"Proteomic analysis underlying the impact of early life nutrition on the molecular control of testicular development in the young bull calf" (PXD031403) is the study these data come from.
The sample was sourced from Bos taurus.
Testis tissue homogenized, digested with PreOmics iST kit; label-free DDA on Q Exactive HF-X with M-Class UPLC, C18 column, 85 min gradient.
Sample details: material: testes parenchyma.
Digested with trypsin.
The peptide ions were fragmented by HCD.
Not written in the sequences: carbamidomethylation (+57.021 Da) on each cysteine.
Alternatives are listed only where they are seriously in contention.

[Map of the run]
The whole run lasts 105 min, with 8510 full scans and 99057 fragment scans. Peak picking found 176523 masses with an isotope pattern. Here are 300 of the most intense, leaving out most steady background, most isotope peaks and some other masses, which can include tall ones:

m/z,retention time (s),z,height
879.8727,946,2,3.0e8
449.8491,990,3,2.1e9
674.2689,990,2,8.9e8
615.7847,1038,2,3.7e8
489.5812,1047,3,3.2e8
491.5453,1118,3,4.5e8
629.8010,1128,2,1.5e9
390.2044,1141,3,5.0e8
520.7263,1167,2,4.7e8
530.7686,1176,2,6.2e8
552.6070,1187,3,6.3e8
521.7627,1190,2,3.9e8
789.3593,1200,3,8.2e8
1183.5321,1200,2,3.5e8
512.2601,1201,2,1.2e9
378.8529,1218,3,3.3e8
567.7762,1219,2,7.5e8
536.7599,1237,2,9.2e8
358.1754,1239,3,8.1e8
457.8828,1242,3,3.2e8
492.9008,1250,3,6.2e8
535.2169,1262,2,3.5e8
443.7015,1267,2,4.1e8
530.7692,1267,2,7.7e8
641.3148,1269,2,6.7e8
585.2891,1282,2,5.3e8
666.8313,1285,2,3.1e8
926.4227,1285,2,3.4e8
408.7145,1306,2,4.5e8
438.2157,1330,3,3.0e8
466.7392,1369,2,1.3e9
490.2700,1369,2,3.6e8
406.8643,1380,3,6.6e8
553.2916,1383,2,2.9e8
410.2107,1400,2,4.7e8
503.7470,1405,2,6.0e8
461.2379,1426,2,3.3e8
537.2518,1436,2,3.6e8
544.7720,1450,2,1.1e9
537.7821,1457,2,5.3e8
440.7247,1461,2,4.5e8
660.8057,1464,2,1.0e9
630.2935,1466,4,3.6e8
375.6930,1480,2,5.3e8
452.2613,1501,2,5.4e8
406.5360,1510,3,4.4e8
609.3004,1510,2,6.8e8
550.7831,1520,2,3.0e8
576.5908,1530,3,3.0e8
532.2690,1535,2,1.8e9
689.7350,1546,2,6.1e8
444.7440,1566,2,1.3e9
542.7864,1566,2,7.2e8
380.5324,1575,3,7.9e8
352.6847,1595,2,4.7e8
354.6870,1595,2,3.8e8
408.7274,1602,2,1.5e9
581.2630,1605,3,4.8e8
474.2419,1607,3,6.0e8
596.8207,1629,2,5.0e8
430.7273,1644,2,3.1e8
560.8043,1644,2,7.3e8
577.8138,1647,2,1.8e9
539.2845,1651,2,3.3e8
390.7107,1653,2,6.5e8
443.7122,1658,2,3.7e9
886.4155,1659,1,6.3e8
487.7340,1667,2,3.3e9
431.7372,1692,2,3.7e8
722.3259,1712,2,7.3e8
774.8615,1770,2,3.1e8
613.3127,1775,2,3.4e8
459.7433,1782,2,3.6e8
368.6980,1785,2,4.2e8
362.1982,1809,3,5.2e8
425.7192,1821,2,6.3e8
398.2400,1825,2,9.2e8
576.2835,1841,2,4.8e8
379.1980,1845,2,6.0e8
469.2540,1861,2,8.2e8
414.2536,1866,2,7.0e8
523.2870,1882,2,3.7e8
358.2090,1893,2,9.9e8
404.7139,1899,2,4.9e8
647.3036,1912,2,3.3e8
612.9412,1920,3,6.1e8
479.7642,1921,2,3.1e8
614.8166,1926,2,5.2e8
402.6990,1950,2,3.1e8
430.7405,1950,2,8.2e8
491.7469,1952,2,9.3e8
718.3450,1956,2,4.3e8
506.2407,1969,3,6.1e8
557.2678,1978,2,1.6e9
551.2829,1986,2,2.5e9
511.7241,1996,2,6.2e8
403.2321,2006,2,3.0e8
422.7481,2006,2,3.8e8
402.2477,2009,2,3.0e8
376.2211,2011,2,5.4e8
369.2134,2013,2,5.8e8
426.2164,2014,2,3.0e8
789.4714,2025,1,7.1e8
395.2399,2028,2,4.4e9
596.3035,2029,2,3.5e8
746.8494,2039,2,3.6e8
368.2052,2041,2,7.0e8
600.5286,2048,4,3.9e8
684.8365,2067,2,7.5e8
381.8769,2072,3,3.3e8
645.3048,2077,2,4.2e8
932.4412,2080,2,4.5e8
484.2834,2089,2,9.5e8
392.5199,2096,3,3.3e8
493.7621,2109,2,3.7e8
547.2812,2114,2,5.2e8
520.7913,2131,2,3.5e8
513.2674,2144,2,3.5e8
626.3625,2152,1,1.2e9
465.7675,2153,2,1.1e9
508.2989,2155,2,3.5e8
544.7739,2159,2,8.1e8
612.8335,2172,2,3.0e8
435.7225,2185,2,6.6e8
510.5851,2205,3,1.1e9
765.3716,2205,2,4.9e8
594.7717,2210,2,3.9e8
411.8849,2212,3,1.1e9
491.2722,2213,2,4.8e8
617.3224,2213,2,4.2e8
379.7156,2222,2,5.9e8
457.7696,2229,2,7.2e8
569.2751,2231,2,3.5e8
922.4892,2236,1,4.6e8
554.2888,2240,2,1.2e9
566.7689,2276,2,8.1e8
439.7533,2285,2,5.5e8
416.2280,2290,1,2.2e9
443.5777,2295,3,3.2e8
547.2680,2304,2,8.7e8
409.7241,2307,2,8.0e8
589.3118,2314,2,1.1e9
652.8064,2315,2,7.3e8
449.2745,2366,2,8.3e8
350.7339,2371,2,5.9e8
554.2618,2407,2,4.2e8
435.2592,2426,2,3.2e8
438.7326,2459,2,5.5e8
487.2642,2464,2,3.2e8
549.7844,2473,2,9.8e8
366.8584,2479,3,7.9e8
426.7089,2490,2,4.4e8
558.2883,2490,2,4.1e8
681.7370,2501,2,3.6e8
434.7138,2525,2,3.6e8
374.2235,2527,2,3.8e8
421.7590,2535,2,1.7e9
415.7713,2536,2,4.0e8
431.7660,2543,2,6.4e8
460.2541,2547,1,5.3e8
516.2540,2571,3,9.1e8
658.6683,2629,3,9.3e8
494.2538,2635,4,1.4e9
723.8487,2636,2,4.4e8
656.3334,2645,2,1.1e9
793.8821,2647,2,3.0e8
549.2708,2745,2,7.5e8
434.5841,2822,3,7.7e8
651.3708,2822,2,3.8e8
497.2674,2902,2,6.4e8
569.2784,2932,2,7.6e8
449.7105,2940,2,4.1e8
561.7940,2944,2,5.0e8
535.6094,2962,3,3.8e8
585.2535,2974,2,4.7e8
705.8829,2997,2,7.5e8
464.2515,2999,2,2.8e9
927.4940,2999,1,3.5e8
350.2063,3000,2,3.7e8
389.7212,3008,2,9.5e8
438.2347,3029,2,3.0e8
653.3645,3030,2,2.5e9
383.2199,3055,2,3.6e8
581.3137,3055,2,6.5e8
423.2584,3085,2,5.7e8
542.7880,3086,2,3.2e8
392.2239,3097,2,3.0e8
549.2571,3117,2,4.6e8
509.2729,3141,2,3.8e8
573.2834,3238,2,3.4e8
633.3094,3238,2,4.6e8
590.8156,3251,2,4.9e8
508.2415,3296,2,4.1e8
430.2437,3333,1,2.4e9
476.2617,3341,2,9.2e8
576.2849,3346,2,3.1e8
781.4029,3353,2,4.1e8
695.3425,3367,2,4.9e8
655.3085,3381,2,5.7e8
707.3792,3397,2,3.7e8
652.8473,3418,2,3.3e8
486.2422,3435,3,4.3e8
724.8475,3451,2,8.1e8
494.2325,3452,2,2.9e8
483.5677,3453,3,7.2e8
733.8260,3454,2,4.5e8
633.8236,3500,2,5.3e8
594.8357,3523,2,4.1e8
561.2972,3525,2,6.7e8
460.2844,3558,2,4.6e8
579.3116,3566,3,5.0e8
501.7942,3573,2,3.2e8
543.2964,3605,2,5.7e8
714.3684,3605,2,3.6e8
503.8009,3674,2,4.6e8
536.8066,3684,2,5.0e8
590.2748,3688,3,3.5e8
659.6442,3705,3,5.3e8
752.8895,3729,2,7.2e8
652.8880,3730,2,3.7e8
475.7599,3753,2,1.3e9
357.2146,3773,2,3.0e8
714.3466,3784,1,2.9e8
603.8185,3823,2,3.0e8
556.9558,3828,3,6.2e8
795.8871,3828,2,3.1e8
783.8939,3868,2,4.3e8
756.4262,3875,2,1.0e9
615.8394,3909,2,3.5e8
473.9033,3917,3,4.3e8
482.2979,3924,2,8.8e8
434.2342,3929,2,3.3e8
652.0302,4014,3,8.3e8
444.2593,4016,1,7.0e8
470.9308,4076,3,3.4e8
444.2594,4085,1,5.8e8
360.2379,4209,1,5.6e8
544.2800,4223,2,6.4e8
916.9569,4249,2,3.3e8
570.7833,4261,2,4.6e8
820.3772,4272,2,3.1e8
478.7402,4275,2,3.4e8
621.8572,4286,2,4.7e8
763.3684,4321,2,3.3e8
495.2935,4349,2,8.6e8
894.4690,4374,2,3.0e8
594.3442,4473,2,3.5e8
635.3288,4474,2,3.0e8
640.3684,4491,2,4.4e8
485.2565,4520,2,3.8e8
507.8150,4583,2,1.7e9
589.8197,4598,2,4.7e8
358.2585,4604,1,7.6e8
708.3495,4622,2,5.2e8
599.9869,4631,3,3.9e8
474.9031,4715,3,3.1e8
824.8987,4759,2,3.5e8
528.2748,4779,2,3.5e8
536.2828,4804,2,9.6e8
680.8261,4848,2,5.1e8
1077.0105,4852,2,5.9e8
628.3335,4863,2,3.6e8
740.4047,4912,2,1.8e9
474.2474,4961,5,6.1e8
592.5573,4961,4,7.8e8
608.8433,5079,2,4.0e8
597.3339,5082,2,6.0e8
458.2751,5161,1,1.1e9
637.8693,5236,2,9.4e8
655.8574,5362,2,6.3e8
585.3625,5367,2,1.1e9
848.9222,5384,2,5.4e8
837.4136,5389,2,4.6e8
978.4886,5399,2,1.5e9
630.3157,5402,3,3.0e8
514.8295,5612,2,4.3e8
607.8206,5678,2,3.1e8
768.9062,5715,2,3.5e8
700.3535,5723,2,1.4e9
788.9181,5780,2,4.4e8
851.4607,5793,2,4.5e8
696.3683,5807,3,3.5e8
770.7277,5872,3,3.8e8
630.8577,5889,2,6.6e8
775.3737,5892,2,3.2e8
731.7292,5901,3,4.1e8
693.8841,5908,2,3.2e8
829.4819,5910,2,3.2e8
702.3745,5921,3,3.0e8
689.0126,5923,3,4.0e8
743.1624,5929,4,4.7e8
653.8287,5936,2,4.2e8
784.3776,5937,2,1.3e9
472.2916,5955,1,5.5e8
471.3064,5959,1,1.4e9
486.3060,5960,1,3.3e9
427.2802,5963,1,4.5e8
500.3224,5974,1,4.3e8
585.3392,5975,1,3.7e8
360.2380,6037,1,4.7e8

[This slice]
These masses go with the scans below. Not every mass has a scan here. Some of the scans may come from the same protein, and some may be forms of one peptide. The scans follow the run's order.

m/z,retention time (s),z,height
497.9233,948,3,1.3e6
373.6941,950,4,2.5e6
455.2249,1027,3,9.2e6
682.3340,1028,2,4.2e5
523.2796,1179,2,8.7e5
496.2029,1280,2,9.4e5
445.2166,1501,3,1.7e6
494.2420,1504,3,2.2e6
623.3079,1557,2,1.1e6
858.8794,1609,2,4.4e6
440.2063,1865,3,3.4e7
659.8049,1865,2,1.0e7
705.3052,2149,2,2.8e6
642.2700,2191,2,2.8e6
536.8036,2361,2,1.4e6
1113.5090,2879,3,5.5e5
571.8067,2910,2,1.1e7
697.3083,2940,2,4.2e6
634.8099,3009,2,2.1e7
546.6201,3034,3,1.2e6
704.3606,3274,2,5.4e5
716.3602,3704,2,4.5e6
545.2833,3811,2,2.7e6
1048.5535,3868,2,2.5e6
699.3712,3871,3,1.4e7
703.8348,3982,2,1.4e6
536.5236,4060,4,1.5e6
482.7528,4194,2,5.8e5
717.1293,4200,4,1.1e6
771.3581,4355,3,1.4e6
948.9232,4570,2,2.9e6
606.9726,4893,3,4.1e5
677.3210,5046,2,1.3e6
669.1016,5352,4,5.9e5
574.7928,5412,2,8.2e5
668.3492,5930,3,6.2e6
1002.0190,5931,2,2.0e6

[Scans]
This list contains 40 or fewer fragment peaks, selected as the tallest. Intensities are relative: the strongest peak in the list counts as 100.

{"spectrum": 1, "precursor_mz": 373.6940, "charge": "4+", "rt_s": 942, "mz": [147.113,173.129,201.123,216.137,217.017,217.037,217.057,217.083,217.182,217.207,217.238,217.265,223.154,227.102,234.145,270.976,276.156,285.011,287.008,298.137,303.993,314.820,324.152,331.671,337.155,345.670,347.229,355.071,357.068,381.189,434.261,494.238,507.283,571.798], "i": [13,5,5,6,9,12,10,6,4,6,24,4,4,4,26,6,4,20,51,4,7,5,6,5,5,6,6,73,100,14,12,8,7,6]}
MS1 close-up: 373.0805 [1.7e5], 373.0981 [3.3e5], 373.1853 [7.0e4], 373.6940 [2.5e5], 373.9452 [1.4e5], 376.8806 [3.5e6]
Plausible peptides:
* KSEAHHAPEASLSK, near certain
Peak annotations: 234.145 [y(2)], 381.189 [b(7)(2+)], 147.113 [y(1)], 434.261 [y(4)], 494.238 [b(9)(2+)], 345.670 [b(6)(2+)], 216.137 [b(2)], 347.229 [y(3)], 337.155 [b(6)-17(2+)]

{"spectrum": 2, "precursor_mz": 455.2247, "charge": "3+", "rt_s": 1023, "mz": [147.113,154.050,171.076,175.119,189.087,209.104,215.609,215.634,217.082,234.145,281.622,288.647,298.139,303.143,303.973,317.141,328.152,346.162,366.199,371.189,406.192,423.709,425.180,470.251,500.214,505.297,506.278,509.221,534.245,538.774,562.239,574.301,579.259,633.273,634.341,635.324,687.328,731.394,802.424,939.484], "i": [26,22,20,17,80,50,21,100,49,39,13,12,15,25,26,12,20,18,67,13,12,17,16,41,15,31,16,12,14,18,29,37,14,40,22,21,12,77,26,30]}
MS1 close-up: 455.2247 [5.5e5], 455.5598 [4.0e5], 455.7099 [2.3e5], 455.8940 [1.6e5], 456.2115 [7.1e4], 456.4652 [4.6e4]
Relative to scan 1, the neutral mass is about 128.09 Da lighter. The peaks in common include that scan's y(1) and y(2). Moved by the same mass, divided by the ion's charge: that scan's b(6)(2+) to 281.622 (b(5)(2+) here), b(7)(2+) to 317.141 (b(6)(2+) here).
Plausible peptides:
* SEAHHAPEASLSK, near certain
Peak annotations: 189.087 [a(2)], 731.394 [y(7)], 366.199 [y(7)(2+)], 209.104 [int. AH], 217.082 [b(2)], 470.251 [y(9)(2+)], 633.273 [b(6)], 234.145 [y(2)], 574.301 [y(11)(2+)], 505.297 [y(5)], 939.484 [y(9)], 562.239 [b(5)], 147.113 [y(1)], 802.424 [y(8)], 634.341 [y(6)], 346.162 [int. AHH], 538.774 [y(10)(2+)], 425.180 [b(4)], 298.139 [int. APE], 500.214 [b(10)-18(2+)], 534.245 [a(5)], 281.622 [b(5)(2+)], 317.141 [b(6)(2+)], 509.221 [b(10)(2+)]

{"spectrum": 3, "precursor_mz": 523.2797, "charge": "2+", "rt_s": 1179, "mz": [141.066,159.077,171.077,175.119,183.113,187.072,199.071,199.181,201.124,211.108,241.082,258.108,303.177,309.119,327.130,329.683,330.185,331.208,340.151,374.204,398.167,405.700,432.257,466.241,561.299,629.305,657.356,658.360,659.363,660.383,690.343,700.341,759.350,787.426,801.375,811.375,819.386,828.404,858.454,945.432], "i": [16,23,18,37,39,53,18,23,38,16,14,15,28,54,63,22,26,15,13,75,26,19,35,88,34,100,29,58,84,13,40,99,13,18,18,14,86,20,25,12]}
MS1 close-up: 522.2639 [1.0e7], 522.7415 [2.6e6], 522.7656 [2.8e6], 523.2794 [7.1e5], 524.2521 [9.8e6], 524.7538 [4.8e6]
Plausible peptides:
* LLEEEEKR, very likely
Peak annotations: 819.386 [y(6)], 690.343 [y(5)], 175.119 [y(1)], 432.257 [y(3)], 561.299 [y(4)], 199.181 [a(2)], 801.375 [y(6)-18]

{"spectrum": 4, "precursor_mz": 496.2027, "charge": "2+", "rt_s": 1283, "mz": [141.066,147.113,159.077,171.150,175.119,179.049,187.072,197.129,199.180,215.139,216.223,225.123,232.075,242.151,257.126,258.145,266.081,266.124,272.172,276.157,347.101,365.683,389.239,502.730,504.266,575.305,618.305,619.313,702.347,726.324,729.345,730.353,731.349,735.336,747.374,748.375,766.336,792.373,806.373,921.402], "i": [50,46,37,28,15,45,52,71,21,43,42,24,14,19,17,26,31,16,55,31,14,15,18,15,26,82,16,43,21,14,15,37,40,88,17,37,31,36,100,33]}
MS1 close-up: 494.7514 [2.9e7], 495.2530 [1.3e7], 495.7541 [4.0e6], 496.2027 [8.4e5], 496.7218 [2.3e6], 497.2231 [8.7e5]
Plausible peptides:
* HQTMEVSC, very likely
Peak annotations: 179.049 [y(1)], 266.081 [y(2)], 266.124 [b(2)], 726.324 [b(6)]

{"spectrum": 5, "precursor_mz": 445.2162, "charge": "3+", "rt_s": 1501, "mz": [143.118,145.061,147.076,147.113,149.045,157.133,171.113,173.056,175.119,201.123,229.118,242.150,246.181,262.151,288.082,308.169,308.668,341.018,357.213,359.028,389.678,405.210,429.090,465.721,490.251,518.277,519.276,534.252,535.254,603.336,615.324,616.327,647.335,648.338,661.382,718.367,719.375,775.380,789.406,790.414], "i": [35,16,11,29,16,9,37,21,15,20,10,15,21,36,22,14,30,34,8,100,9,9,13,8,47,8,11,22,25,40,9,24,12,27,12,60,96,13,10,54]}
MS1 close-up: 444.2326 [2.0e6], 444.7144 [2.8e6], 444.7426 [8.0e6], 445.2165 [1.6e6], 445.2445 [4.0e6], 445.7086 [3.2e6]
Plausible peptides:
* LDEANAALDSASR isolated at M+1, likely
* LDEAN(deam)AALDSASR, long shot
The 1 Da shift has two readings: isotope or deamidation.
Peak annotations for the leading candidate: 719.375 [y(7)], 790.414 [y(8)], 262.151 [y(2)], 648.338 [y(6)], 535.254 [y(5)], 201.123 [a(2)], 175.119 [y(1)], 229.118 [b(2)]

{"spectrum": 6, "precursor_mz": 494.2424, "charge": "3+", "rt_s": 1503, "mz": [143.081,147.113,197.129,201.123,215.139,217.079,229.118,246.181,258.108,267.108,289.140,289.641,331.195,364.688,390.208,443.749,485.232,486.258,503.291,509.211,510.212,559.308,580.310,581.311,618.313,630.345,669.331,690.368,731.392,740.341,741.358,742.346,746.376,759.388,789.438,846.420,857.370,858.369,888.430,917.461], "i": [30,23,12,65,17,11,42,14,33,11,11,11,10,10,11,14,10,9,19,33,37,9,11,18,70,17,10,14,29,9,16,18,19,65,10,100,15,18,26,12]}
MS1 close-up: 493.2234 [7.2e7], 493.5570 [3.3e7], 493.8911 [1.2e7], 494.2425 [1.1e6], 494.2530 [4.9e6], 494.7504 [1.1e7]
Plausible peptides:
* HSSTSALQLDHER, toss-up
Peak annotations: 669.331 [y(5)]

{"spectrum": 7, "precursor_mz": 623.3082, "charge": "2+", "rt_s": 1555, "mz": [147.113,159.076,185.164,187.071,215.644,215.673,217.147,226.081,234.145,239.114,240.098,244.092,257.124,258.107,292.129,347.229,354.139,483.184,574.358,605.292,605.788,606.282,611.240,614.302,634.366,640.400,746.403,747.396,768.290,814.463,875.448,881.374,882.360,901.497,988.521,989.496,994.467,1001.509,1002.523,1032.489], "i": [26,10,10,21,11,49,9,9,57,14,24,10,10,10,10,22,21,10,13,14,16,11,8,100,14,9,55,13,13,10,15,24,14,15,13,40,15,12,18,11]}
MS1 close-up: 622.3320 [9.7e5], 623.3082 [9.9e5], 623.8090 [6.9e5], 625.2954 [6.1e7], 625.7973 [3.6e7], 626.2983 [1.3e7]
Plausible peptides:
* QQNEGDNIISK, near certain
Peak annotations: 614.302 [p-18(2+)], 234.145 [y(2)], 746.403 [y(7)], 989.496 [y(9)], 147.113 [y(1)], 240.098 [b(2)-17], 881.374 [b(8)-18], 347.229 [y(3)], 187.071 [int. EG], 354.139 [b(3)-17], 994.467 [b(9)-18], 875.448 [y(8)], 882.360 [b(8)-17], 239.114 [b(2)-18], 768.290 [b(7)-18], 574.358 [y(5)], 483.184 [b(4)-17], 159.076 [int. EG-28], 257.124 [b(2)], 244.092 [int. NE], 226.081 [int. NE-18]

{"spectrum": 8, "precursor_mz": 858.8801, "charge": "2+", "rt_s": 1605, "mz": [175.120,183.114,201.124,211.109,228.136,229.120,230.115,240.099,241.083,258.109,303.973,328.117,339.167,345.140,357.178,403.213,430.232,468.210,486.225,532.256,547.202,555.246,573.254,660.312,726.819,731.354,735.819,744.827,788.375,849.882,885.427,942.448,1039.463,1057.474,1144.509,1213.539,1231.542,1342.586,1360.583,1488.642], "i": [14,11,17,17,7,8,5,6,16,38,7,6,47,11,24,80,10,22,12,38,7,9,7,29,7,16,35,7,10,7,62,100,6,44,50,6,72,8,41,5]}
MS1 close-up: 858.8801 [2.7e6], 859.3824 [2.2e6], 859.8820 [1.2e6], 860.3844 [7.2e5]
Plausible peptides:
* EVQESSDGPGAQEPMR, near certain
Peak annotations: 942.448 [y(9)], 403.213 [y(3)], 1231.542 [y(12)], 885.427 [y(8)], 1144.509 [y(11)], 339.167 [b(3)-18], 1057.474 [y(10)], 1360.583 [y(13)], 258.109 [int. QE], 532.256 [y(4)], 735.819 [y(14)-18(2+)], 660.312 [y(5)], 357.178 [b(3)], 468.210 [b(4)-18], 211.109 [b(2)-18], 201.124 [a(2)], 731.354 [y(6)], 175.120 [y(1)], 486.225 [b(4)], 345.140 [int. QES], 788.375 [y(7)], 555.246 [b(5)-18], 1342.586 [y(13)-18], 229.120 [b(2)], 573.254 [b(5)], 228.136 [int. VQ], 849.882 [p-18(2+)], 744.827 [y(14)(2+)], 240.099 [int. QE-18], 1039.463 [y(10)-18], 1213.539 [y(12)-18], 1488.642 [y(14)], 230.115 [int. QE-28]

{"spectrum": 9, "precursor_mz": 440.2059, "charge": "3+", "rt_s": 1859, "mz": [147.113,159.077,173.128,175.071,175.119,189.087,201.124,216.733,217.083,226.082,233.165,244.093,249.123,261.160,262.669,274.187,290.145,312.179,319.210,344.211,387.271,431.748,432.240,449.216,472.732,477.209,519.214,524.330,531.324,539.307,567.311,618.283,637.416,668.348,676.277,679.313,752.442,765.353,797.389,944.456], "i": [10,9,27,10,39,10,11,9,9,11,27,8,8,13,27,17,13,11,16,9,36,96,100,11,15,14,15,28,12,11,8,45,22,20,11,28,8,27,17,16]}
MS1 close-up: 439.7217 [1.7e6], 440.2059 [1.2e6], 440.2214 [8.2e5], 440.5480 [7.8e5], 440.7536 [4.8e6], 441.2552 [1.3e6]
Plausible peptides:
* ASSEFEENLHR, near certain
Peak annotations: 175.119 [y(1)], 668.348 [y(5)], 797.389 [y(6)], 944.456 [y(7)], 472.732 [y(7)(2+)], 312.179 [y(2)], 539.307 [y(4)], 159.077 [b(2)]
Another precursor seems to contribute: QDLHLVR [z=2] - 244.093 [b(2)], 274.187 [y(2)], 387.271 [y(3)], 524.330 [y(4)], 637.416 [y(5)], 752.442 [y(6)]

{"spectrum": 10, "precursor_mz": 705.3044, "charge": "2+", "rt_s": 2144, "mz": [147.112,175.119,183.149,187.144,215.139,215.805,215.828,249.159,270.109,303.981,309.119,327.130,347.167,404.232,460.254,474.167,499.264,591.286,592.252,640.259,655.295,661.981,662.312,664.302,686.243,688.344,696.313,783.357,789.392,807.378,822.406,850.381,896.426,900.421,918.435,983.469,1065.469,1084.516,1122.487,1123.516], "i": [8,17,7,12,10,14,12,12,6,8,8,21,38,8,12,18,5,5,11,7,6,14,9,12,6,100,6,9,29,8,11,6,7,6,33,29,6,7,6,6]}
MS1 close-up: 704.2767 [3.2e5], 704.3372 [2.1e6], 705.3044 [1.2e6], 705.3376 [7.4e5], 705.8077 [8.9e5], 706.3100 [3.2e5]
Plausible peptides:
* EGTGM(ox)ETPMIGDR, near certain
Peak annotations: 688.344 [y(6)], 347.167 [y(3)], 918.435 [y(8)], 789.392 [y(7)], 327.130 [b(4)-18], 474.167 [b(5)-18], 175.119 [y(1)], 460.254 [y(4)], 900.421 [y(8)-18], 270.109 [b(3)-18], 1122.487 [y(10)], 1065.469 [y(9)], 591.286 [y(5)]

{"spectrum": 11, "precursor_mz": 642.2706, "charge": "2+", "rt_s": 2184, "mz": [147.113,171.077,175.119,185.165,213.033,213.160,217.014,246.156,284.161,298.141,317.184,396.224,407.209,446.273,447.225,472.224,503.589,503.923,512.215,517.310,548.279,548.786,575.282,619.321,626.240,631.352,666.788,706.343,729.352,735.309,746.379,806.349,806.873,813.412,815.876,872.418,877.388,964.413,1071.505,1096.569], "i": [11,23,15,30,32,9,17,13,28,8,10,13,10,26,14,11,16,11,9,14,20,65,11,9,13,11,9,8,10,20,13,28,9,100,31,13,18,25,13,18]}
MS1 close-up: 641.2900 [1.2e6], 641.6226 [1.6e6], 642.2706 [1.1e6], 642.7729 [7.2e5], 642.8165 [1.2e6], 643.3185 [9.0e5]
Plausible peptides:
* DGFSAACGDVER, near certain
Peak annotations: 806.349 [y(7)], 964.413 [y(9)], 735.309 [y(6)], 877.388 [y(8)], 175.119 [y(1)], 575.282 [y(5)]

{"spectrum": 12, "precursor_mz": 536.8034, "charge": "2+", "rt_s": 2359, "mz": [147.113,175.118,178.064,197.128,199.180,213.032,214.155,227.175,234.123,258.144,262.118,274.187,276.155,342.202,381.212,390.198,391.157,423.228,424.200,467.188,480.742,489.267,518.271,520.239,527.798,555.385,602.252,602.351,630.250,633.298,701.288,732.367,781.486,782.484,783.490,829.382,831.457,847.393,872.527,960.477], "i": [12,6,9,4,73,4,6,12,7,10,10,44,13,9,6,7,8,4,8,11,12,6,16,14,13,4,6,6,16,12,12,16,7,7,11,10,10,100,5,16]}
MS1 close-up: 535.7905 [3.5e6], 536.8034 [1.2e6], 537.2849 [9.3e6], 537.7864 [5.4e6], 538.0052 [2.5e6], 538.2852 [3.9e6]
Plausible peptides:
* QLTQLVNEK, very likely
Peak annotations: 276.155 [y(2)], 527.798 [p-18(2+)], 147.113 [y(1)], 258.144 [y(2)-18], 831.457 [y(7)], 390.198 [y(3)], 489.267 [y(4)], 214.155 [a(2)], 602.351 [y(5)]

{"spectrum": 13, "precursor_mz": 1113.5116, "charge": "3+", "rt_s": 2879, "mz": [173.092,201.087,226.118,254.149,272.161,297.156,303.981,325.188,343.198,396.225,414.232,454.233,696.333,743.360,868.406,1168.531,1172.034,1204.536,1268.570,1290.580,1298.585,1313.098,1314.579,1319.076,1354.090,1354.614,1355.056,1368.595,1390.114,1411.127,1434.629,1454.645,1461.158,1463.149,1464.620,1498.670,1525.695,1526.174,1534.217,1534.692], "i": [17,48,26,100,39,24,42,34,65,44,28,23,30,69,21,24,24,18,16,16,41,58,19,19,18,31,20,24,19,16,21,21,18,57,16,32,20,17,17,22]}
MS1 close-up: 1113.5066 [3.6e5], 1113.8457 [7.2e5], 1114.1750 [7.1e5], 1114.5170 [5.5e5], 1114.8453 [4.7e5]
Plausible peptides:
* ATVAAGDQPADAEMRDEPKN(deam)DVAGGQPQVEAEA, toss-up
* ATVAAGDQPADAEMRDEPKNDVAGGQ(deam)PQVEAEA, long shot
The site of the modification is ambiguous.
Peak annotations for the leading candidate: 254.149 [b(3)-18], 743.360 [y(7)], 343.198 [b(4)], 1313.098 [y(25)(2+)], 1463.149 [y(28)(2+)], 201.087 [y(2)-18], 396.225 [b(5)-18], 1298.585 [b(26)(2+)], 272.161 [b(3)], 325.188 [b(4)-18], 1498.670 [y(29)(2+)], 696.333 [b(8)-18], 414.232 [b(5)], 226.118 [int. QP], 1168.531 [b(23)-18(2+)], 297.156 [int. QPA], 1368.595 [y(14)-17], 454.233 [int. PQVE], 1434.629 [y(27)(2+)], 1454.645 [y(28)-17(2+)], 1525.695 [y(30)-17(2+)], 173.092 [b(2)], 1411.127 [b(28)(2+)]

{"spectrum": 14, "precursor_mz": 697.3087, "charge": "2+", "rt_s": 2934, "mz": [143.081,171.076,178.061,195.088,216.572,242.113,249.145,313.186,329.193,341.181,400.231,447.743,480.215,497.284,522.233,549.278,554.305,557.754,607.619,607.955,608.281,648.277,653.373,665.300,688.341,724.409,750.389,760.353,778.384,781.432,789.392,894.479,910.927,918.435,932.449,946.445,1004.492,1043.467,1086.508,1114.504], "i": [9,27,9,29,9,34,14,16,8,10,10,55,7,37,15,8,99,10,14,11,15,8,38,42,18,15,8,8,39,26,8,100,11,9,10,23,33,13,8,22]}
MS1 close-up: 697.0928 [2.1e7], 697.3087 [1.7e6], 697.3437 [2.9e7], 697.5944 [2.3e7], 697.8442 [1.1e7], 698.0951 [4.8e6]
Relative to scan 10, this peptide measures about 15.99 Da lighter. Shared peaks include scan 10's y(6), y(7) and y(8).
Plausible peptides:
* EGTGMETPMIGDR, very likely
Peak annotations: 688.341 [y(6)], 918.435 [y(8)], 789.392 [y(7)]

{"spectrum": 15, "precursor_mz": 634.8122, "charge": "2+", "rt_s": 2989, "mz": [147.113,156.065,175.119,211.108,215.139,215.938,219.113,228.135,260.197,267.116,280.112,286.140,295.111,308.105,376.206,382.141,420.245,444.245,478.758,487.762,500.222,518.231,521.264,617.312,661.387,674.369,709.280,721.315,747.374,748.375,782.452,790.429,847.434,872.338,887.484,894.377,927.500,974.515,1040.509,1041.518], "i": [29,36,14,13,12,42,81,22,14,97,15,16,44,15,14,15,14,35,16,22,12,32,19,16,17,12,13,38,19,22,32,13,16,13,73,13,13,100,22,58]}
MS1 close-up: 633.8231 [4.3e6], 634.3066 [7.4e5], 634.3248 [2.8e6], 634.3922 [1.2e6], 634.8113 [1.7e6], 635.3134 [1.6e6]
Plausible peptides:
* YMSPEQLSSVK, near certain
Peak annotations: 974.515 [y(9)], 267.116 [a(2)], 887.484 [y(8)], 295.111 [b(2)], 444.245 [y(8)(2+)], 147.113 [y(1)], 487.762 [y(9)(2+)], 661.387 [y(6)], 478.758 [y(9)-18(2+)], 382.141 [b(3)], 420.245 [y(4)], 790.429 [y(7)]

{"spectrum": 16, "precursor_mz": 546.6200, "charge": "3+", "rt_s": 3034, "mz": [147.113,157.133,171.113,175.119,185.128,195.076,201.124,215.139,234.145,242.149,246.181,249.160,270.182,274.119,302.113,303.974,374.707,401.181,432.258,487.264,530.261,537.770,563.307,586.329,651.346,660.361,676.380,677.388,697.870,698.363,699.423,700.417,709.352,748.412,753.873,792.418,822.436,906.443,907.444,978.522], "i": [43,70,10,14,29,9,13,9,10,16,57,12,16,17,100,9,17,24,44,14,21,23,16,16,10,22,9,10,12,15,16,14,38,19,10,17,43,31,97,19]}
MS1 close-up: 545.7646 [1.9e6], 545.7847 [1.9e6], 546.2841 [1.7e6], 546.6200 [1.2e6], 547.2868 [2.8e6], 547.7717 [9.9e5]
Plausible peptides:
* LQDTYKLDPDTISK isolated at M+1, toss-up
Peak annotations: 147.113 [y(1)], 537.770 [b(9)(2+)], 660.361 [y(6)], 563.307 [y(5)], 242.149 [b(2)], 698.363 [y(12)(2+)], 753.873 [y(13)-17(2+)], 234.145 [y(2)]

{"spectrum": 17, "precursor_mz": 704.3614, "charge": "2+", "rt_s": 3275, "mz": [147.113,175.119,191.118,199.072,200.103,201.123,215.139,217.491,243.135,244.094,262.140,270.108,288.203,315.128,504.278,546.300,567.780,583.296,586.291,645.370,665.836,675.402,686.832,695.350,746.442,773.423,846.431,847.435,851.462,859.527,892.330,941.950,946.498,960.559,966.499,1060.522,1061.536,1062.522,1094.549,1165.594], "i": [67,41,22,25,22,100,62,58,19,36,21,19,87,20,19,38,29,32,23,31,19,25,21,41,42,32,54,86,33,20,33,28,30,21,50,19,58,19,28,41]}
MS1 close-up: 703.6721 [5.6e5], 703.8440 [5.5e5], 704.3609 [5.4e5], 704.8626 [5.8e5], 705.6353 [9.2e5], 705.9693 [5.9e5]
Plausible peptides:
* DTACTIAATASVVK, very likely
Peak annotations: 147.113 [y(1)], 746.442 [y(8)], 695.350 [p-18(2+)], 199.072 [b(2)-18], 675.402 [y(7)], 859.527 [y(9)], 270.108 [b(3)-18]

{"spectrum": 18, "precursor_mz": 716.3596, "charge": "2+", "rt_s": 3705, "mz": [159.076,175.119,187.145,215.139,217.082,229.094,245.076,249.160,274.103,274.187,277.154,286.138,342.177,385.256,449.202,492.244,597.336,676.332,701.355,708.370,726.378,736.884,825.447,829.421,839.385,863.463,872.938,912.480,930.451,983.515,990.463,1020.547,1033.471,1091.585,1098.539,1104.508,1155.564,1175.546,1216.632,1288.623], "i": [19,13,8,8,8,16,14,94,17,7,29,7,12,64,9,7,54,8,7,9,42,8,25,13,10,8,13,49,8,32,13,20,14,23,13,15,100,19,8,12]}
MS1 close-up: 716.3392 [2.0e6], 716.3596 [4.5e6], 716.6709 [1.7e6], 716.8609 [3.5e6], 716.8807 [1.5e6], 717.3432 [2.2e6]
Plausible peptides:
* YLGDASVEPDPLR, near certain
Peak annotations: 1155.564 [y(11)], 249.160 [a(2)], 385.256 [y(3)], 597.336 [y(5)], 912.480 [y(8)], 726.378 [y(6)], 983.515 [y(9)], 277.154 [b(2)], 825.447 [y(7)], 159.076 [int. AS], 274.103 [int. DAS], 175.119 [y(1)], 1098.539 [y(10)], 708.370 [y(6)-18], 449.202 [b(4)], 286.138 [int. LGD]

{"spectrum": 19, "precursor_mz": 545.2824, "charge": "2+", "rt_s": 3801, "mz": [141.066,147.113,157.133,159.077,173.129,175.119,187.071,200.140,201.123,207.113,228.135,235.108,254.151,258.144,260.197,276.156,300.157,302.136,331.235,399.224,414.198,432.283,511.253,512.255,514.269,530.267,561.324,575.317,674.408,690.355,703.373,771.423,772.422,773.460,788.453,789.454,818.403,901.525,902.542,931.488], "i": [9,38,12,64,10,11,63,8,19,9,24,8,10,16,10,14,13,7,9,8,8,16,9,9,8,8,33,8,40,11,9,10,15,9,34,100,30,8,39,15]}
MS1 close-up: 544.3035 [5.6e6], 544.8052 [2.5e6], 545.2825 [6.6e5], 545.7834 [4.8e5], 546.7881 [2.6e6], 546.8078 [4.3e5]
Plausible peptides:
* GTLDQWIEK, near certain
Peak annotations: 159.077 [b(2)], 147.113 [y(1)], 818.403 [y(6)], 258.144 [y(2)-18], 931.488 [y(7)], 276.156 [y(2)], 254.151 [b(3)-18], 141.066 [b(2)-18], 703.373 [y(5)], 575.317 [y(4)]
Another precursor seems to contribute: DALNIETAIK [z=2] - 187.071 [b(2)], 260.197 [y(2)], 300.157 [b(3)], 331.235 [y(3)], 414.198 [b(4)], 432.283 [y(4)], 561.324 [y(5)], 674.408 [y(6)], 788.453 [y(7)]

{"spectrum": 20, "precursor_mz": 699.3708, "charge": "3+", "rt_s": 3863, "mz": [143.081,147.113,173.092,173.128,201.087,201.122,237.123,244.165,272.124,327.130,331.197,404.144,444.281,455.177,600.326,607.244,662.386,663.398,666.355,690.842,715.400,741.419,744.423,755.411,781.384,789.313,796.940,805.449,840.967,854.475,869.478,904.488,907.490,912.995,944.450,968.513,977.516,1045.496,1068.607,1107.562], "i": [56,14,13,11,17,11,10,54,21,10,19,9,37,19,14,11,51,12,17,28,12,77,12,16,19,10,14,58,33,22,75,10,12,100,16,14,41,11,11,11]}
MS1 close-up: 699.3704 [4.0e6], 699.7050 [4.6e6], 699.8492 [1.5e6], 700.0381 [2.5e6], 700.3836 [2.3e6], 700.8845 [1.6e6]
Plausible peptides:
* AAESGAQSAPLRLEGVDISPK, near certain
Peak annotations: 912.995 [y(18)(2+)], 741.419 [y(14)(2+)], 869.478 [y(17)(2+)], 805.449 [y(15)(2+)], 143.081 [b(2)], 244.165 [y(2)], 662.386 [y(12)(2+)], 977.516 [y(19)(2+)], 444.281 [y(4)], 840.967 [y(16)(2+)], 272.124 [b(3)], 331.197 [y(3)], 201.087 [int. AE], 796.940 [y(15)-17(2+)], 968.513 [y(19)-18(2+)], 147.113 [y(1)], 173.092 [int. AE-28], 715.400 [y(7)], 173.128 [int. IS-28], 201.122 [int. IS], 904.488 [y(18)-17(2+)]

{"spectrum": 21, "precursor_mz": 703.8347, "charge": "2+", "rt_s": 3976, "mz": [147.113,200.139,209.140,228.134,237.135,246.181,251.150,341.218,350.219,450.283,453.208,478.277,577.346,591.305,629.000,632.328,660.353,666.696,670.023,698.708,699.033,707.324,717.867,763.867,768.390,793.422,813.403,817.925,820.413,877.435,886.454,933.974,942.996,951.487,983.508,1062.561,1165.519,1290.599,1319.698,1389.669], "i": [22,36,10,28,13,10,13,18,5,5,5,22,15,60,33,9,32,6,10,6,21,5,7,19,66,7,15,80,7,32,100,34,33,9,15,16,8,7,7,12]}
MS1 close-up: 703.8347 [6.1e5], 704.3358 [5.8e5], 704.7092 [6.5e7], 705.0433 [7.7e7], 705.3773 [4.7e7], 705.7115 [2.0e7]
Plausible peptides:
* IQSLNWEEMEK, toss-up
Peak annotations: 147.113 [y(1)], 1165.519 [y(9)]

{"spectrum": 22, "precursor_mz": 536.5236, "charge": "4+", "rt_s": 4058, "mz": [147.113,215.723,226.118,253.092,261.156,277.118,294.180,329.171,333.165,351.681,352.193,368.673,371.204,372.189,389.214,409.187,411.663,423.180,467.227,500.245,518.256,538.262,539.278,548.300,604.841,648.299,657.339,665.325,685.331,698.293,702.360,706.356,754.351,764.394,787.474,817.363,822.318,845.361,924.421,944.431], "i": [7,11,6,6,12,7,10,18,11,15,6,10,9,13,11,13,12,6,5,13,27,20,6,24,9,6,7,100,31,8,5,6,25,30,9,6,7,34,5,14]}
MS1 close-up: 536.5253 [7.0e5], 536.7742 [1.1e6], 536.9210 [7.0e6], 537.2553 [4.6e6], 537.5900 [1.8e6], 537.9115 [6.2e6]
Plausible peptides:
* IHHGM(ox)DDLIGGGHSILEGLR, very likely
Peak annotations: 548.300 [y(11)(2+)], 411.663 [b(7)(2+)], 294.180 [y(5)(2+)], 604.841 [y(12)(2+)], 787.474 [y(7)], 822.318 [b(7)]
Another precursor seems to contribute: TLHDAFCVFEQNK [z=3] - 147.113 [y(1)], 261.156 [y(2)], 389.214 [y(3)], 467.227 [b(4)], 518.256 [y(4)], 538.262 [b(5)], 665.325 [y(5)], 685.331 [b(6)], 764.394 [y(6)], 845.361 [b(7)], 924.421 [y(7)], 944.431 [b(8)]

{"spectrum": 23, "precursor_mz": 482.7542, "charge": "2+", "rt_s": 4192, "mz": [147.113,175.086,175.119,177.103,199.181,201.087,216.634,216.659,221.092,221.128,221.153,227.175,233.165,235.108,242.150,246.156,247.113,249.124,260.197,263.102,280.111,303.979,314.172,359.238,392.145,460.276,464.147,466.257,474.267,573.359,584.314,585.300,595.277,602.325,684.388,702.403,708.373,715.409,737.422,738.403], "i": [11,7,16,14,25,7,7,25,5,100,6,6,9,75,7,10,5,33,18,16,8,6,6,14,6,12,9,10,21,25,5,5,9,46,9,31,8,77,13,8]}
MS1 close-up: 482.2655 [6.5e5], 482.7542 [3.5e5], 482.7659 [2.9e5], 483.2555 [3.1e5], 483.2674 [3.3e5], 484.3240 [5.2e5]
Plausible peptides:
* DFEIAELK, near certain
Peak annotations: 235.108 [a(2)], 702.403 [y(6)], 573.359 [y(5)], 260.197 [y(2)], 263.102 [b(2)], 460.276 [y(4)], 147.113 [y(1)], 684.388 [y(6)-18], 392.145 [b(3)], 314.172 [int. EIA]

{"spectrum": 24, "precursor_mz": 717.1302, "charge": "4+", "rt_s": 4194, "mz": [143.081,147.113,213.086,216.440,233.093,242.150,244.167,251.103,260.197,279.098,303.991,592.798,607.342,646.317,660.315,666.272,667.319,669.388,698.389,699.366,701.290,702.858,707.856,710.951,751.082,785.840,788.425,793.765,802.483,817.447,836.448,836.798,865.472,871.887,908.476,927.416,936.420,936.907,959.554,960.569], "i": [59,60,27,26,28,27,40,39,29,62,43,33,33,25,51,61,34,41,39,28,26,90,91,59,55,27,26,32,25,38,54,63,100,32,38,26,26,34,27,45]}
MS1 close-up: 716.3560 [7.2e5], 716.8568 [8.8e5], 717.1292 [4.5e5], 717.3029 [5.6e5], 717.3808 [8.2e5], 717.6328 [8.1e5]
Plausible peptides:
* AAESGAQSAPLRLEGVDISPKQDEGVLK, very likely
Peak annotations: 865.472 [y(25)(3+)], 147.113 [y(1)], 143.081 [b(2)], 751.082 [y(21)(3+)], 836.448 [y(24)(3+)], 698.389 [y(19)(3+)], 908.476 [y(26)(3+)], 817.447 [y(23)(3+)], 607.342 [y(11)(2+)], 793.765 [y(22)(3+)], 260.197 [y(2)], 699.366 [y(27)(4+)], 788.425 [y(7)]

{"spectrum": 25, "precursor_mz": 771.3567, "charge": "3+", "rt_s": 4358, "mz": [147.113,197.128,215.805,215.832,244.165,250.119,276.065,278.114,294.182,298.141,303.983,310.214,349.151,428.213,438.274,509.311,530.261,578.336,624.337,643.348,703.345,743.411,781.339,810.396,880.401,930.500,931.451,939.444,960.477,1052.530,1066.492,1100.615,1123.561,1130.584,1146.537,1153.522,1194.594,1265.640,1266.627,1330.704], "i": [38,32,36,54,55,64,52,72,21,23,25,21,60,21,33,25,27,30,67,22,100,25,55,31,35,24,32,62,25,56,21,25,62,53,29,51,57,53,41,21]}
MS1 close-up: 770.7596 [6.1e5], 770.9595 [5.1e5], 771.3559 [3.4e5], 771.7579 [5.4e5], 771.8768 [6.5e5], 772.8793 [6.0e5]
Plausible peptides:
* ELRFEVGEGESM(ox)DLPCGLEK isolated at M+1, likely
Peak annotations: 703.345 [y(6)], 147.113 [y(1)], 931.451 [y(8)], 1146.537 [b(10)], 960.477 [b(8)]

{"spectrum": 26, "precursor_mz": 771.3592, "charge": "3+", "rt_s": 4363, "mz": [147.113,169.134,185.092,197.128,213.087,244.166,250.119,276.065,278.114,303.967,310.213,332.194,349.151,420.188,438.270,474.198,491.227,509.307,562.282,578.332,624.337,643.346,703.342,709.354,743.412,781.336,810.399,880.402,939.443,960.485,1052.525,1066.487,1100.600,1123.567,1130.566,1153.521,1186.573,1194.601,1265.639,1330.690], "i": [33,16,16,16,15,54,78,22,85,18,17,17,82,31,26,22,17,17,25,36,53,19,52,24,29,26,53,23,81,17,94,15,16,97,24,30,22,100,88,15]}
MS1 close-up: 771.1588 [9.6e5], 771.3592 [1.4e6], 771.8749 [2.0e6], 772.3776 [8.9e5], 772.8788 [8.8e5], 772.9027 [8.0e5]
Plausible peptides:
* ELRFEVGEGESM(ox)DLPCGLEK isolated at M+1, toss-up
Peak annotations: 703.342 [y(6)], 147.113 [y(1)], 960.485 [b(8)]

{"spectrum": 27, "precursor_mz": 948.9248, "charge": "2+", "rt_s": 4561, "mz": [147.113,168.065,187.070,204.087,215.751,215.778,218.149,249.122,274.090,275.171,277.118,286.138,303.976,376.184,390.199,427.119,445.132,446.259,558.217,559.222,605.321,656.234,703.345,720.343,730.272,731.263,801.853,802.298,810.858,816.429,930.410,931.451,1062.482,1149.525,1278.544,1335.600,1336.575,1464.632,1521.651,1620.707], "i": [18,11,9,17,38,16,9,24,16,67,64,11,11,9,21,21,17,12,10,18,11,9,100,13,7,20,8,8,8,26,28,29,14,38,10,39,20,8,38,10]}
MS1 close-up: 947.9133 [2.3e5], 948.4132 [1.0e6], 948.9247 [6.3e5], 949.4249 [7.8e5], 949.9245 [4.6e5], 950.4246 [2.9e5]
Plausible peptides:
* FEVGEGESMDLPCGLEK, near certain
Peak annotations: 703.345 [y(6)], 277.118 [b(2)], 1335.600 [y(12)], 1149.525 [y(10)], 1521.651 [y(14)], 931.451 [y(8)], 816.429 [y(7)], 249.122 [a(2)], 147.113 [y(1)], 1062.482 [y(9)], 446.259 [y(4)], 286.138 [int. EVG], 1620.707 [y(15)], 187.070 [int. GE], 376.184 [b(3)], 810.858 [y(15)(2+)], 801.853 [y(15)-18(2+)], 1464.632 [y(13)]

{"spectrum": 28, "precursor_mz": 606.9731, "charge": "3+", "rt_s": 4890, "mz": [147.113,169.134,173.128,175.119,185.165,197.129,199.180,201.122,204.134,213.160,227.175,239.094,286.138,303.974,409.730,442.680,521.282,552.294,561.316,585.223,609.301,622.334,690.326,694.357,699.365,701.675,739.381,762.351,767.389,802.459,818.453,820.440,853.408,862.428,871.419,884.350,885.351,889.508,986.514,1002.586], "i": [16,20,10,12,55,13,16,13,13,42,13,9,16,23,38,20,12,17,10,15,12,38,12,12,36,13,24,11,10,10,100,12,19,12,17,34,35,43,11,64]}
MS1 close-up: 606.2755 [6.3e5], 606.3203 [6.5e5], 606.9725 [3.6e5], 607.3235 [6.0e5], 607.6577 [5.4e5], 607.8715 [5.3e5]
Plausible peptides:
* IGDFGLATDHLAFAADGK, toss-up
Peak annotations: 853.408 [y(17)(2+)], 147.113 [y(1)], 286.138 [b(3)], 204.134 [y(2)], 767.389 [y(15)(2+)]

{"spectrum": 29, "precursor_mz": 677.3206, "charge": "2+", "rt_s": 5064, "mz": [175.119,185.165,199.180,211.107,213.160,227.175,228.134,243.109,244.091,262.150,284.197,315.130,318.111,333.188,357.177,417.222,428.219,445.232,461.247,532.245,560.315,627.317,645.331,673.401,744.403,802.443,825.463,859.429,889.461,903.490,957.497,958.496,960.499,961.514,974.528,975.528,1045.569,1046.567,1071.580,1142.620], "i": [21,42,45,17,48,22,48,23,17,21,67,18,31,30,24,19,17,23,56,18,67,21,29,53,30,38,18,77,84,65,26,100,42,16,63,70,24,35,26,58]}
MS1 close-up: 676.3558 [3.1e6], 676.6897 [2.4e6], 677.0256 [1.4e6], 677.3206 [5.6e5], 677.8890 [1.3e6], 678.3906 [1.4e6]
Plausible peptides:
* MGEFPWQM(ox)AIK, toss-up
Peak annotations: 889.461 [y(7)], 461.247 [y(4)-17], 318.111 [b(3)], 445.232 [y(7)(2+)], 825.463 [y(7)-64]
Another precursor seems to contribute: LNEAAAGLNQAATELVQASR [z=3] - 175.119 [y(1)], 228.134 [b(2)], 262.150 [y(2)], 333.188 [y(3)], 357.177 [b(3)], 560.315 [y(5)], 673.401 [y(6)], 802.443 [y(7)], 903.490 [y(8)], 974.528 [y(9)], 1045.569 [y(10)]

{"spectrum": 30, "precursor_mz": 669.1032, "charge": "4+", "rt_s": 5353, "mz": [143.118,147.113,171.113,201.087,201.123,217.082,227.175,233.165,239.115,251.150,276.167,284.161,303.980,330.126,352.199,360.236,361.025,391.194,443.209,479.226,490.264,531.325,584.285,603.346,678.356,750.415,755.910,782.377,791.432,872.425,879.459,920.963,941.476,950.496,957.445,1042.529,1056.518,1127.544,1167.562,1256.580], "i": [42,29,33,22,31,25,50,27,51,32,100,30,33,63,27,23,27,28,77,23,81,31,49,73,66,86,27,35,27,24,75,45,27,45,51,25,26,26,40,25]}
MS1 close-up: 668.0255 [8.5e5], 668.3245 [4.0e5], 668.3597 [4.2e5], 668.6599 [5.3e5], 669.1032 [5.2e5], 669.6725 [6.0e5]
Plausible peptides:
* LHIAQDINQENLQLFLGSYN(deam)GRK isolated at M+1, toss-up
Peak annotations: 678.356 [b(6)], 782.377 [y(7)], 251.150 [b(2)], 147.113 [y(1)], 941.476 [y(16)(2+)], 755.910 [y(13)(2+)], 791.432 [b(7)], 1042.529 [y(9)], 360.236 [y(3)]

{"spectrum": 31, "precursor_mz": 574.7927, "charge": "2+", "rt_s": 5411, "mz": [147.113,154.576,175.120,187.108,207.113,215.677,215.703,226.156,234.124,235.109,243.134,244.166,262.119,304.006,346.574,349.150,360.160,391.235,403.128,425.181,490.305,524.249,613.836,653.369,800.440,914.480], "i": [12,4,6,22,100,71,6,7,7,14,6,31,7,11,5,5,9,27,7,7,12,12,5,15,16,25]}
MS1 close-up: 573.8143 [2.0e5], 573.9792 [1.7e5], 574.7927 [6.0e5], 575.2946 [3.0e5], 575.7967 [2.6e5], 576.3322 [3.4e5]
Plausible peptides:
* SFNFYVFPK, near certain
Peak annotations: 207.113 [a(2)], 244.166 [y(2)], 391.235 [y(3)], 914.480 [y(7)], 800.440 [y(6)], 653.369 [y(5)], 235.109 [b(2)], 490.305 [y(4)], 524.249 [int. NFYV], 147.113 [y(1)], 226.156 [y(2)-18], 425.181 [int. NFY], 234.124 [int. FN-28], 262.119 [int. FN], 349.150 [b(3)]

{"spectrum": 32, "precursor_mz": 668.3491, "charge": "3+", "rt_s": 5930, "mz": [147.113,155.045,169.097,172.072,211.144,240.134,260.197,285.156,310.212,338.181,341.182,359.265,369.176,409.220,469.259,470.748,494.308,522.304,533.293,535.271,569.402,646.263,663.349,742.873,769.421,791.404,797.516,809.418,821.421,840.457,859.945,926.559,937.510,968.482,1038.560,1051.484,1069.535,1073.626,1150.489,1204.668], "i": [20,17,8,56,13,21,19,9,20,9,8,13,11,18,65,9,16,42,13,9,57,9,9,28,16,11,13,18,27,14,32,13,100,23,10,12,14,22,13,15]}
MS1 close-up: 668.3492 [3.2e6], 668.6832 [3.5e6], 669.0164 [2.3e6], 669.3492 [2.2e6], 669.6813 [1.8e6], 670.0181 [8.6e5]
Plausible peptides:
* GNITFEHMFEEVPIVIK, near certain
Peak annotations: 569.402 [y(5)], 172.072 [b(2)], 859.945 [y(14)(2+)], 1073.626 [y(9)], 147.113 [y(1)], 310.212 [int. VPI], 260.197 [y(2)], 809.418 [y(13)(2+)], 155.045 [b(2)-17], 1204.668 [y(10)], 359.265 [y(3)], 926.559 [y(8)], 797.516 [y(7)], 369.176 [b(4)-17], 285.156 [b(3)]

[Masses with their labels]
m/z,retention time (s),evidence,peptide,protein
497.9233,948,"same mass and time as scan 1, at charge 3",KSEAHHAPEASLSK,CFI
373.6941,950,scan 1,KSEAHHAPEASLSK,CFI
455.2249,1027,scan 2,SEAHHAPEASLSK,CFI
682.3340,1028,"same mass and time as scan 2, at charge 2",SEAHHAPEASLSK,CFI
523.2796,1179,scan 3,LLEEEEKR,-
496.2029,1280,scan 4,HQTMEVSC,NDRG3
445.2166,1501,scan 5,LDEANAALDSASR isolated at M+1 (uncertain),TRIP11
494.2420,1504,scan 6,HSSTSALQLDHER (uncertain),"TRIP11, if the peptide is right"
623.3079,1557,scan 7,QQNEGDNIISK,TRIP11
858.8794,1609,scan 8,EVQESSDGPGAQEPMR,ERP27
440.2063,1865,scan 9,ASSEFEENLHR,ERP27
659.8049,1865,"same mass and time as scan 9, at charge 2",ASSEFEENLHR,ERP27
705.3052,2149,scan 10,EGTGM(ox)ETPMIGDR,a variant or close relative of FKBP4
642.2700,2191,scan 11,DGFSAACGDVER,EIF2AK2
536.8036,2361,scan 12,QLTQLVNEK,TRIP11
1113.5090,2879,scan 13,ATVAAGDQPADAEMRDEPKN(deam)DVAGGQPQVEAEA (uncertain),"FKBP4, if the peptide is right"
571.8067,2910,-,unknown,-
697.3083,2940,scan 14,EGTGMETPMIGDR,a variant or close relative of FKBP4
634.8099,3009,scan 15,YMSPEQLSSVK,EIF2AK2
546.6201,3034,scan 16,LQDTYKLDPDTISK isolated at M+1 (uncertain),"P4HA2, if the peptide is right"
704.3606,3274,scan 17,DTACTIAATASVVK,BSDC1
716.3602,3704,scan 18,YLGDASVEPDPLR,NDUFB7
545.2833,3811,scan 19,GTLDQWIEK,EIF2AK2
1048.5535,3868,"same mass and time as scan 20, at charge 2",AAESGAQSAPLRLEGVDISPK,FKBP4
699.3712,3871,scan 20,AAESGAQSAPLRLEGVDISPK,FKBP4
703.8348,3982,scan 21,IQSLNWEEMEK (uncertain),"PSMG2, if the peptide is right"
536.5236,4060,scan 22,IHHGM(ox)DDLIGGGHSILEGLR,GOSR2
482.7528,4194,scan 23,DFEIAELK,TRIP11
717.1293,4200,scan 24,AAESGAQSAPLRLEGVDISPKQDEGVLK,FKBP4
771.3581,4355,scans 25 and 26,ELRFEVGEGESM(ox)DLPCGLEK isolated at M+1 (uncertain),"FKBP4, if the peptide is right"
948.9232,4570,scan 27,FEVGEGESMDLPCGLEK,FKBP4
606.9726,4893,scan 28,IGDFGLATDHLAFAADGK (uncertain),"EIF2AK4, if the peptide is right"
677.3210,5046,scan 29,MGEFPWQM(ox)AIK (uncertain),"CFI, if the peptide is right"
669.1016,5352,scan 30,LHIAQDINQENLQLFLGSYN(deam)GRK isolated at M+1 (uncertain),"NDRG3, if the peptide is right"
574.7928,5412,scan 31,SFNFYVFPK,PARN
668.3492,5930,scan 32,GNITFEHMFEEVPIVIK,EIF3H
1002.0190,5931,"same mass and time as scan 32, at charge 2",GNITFEHMFEEVPIVIK,EIF3H

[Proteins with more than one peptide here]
- Scans 1 and 2: 2 peptides of Complement factor I (CFI, A0A3Q1MIF4). These scans cover residues 33-46 of its 618 residues. Scan 29 may belong here too.
- Scans 5, 7, 12 and 23: 4 peptides of Thyroid hormone receptor interactor 11 (TRIP11, A0A3Q1MQ84). These scans cover residues 520-530, 771-778, 804-812 and 1719-1731 of its 1975 residues. Scan 6 may belong here too.
- Scans 8 and 9: 2 peptides of Endoplasmic reticulum resident protein 27 (ERP27, Q32L47). These scans cover residues 26-41 and 170-180 of its 272 residues.
- Scans 10, 14, 20, 24 and 27: 4 peptides of Peptidyl-prolyl cis-trans isomerase FKBP4 (FKBP4, Q9TRY0) or of its close relatives. Scans 13, 25 and 26 may belong here too.
- Scans 11, 15 and 19: 3 peptides of Interferon-induced, double-stranded RNA-activated protein kinase (EIF2AK2, F6Q5B6). These scans cover residues 172-183, 359-367 and 441-451 of its 538 residues.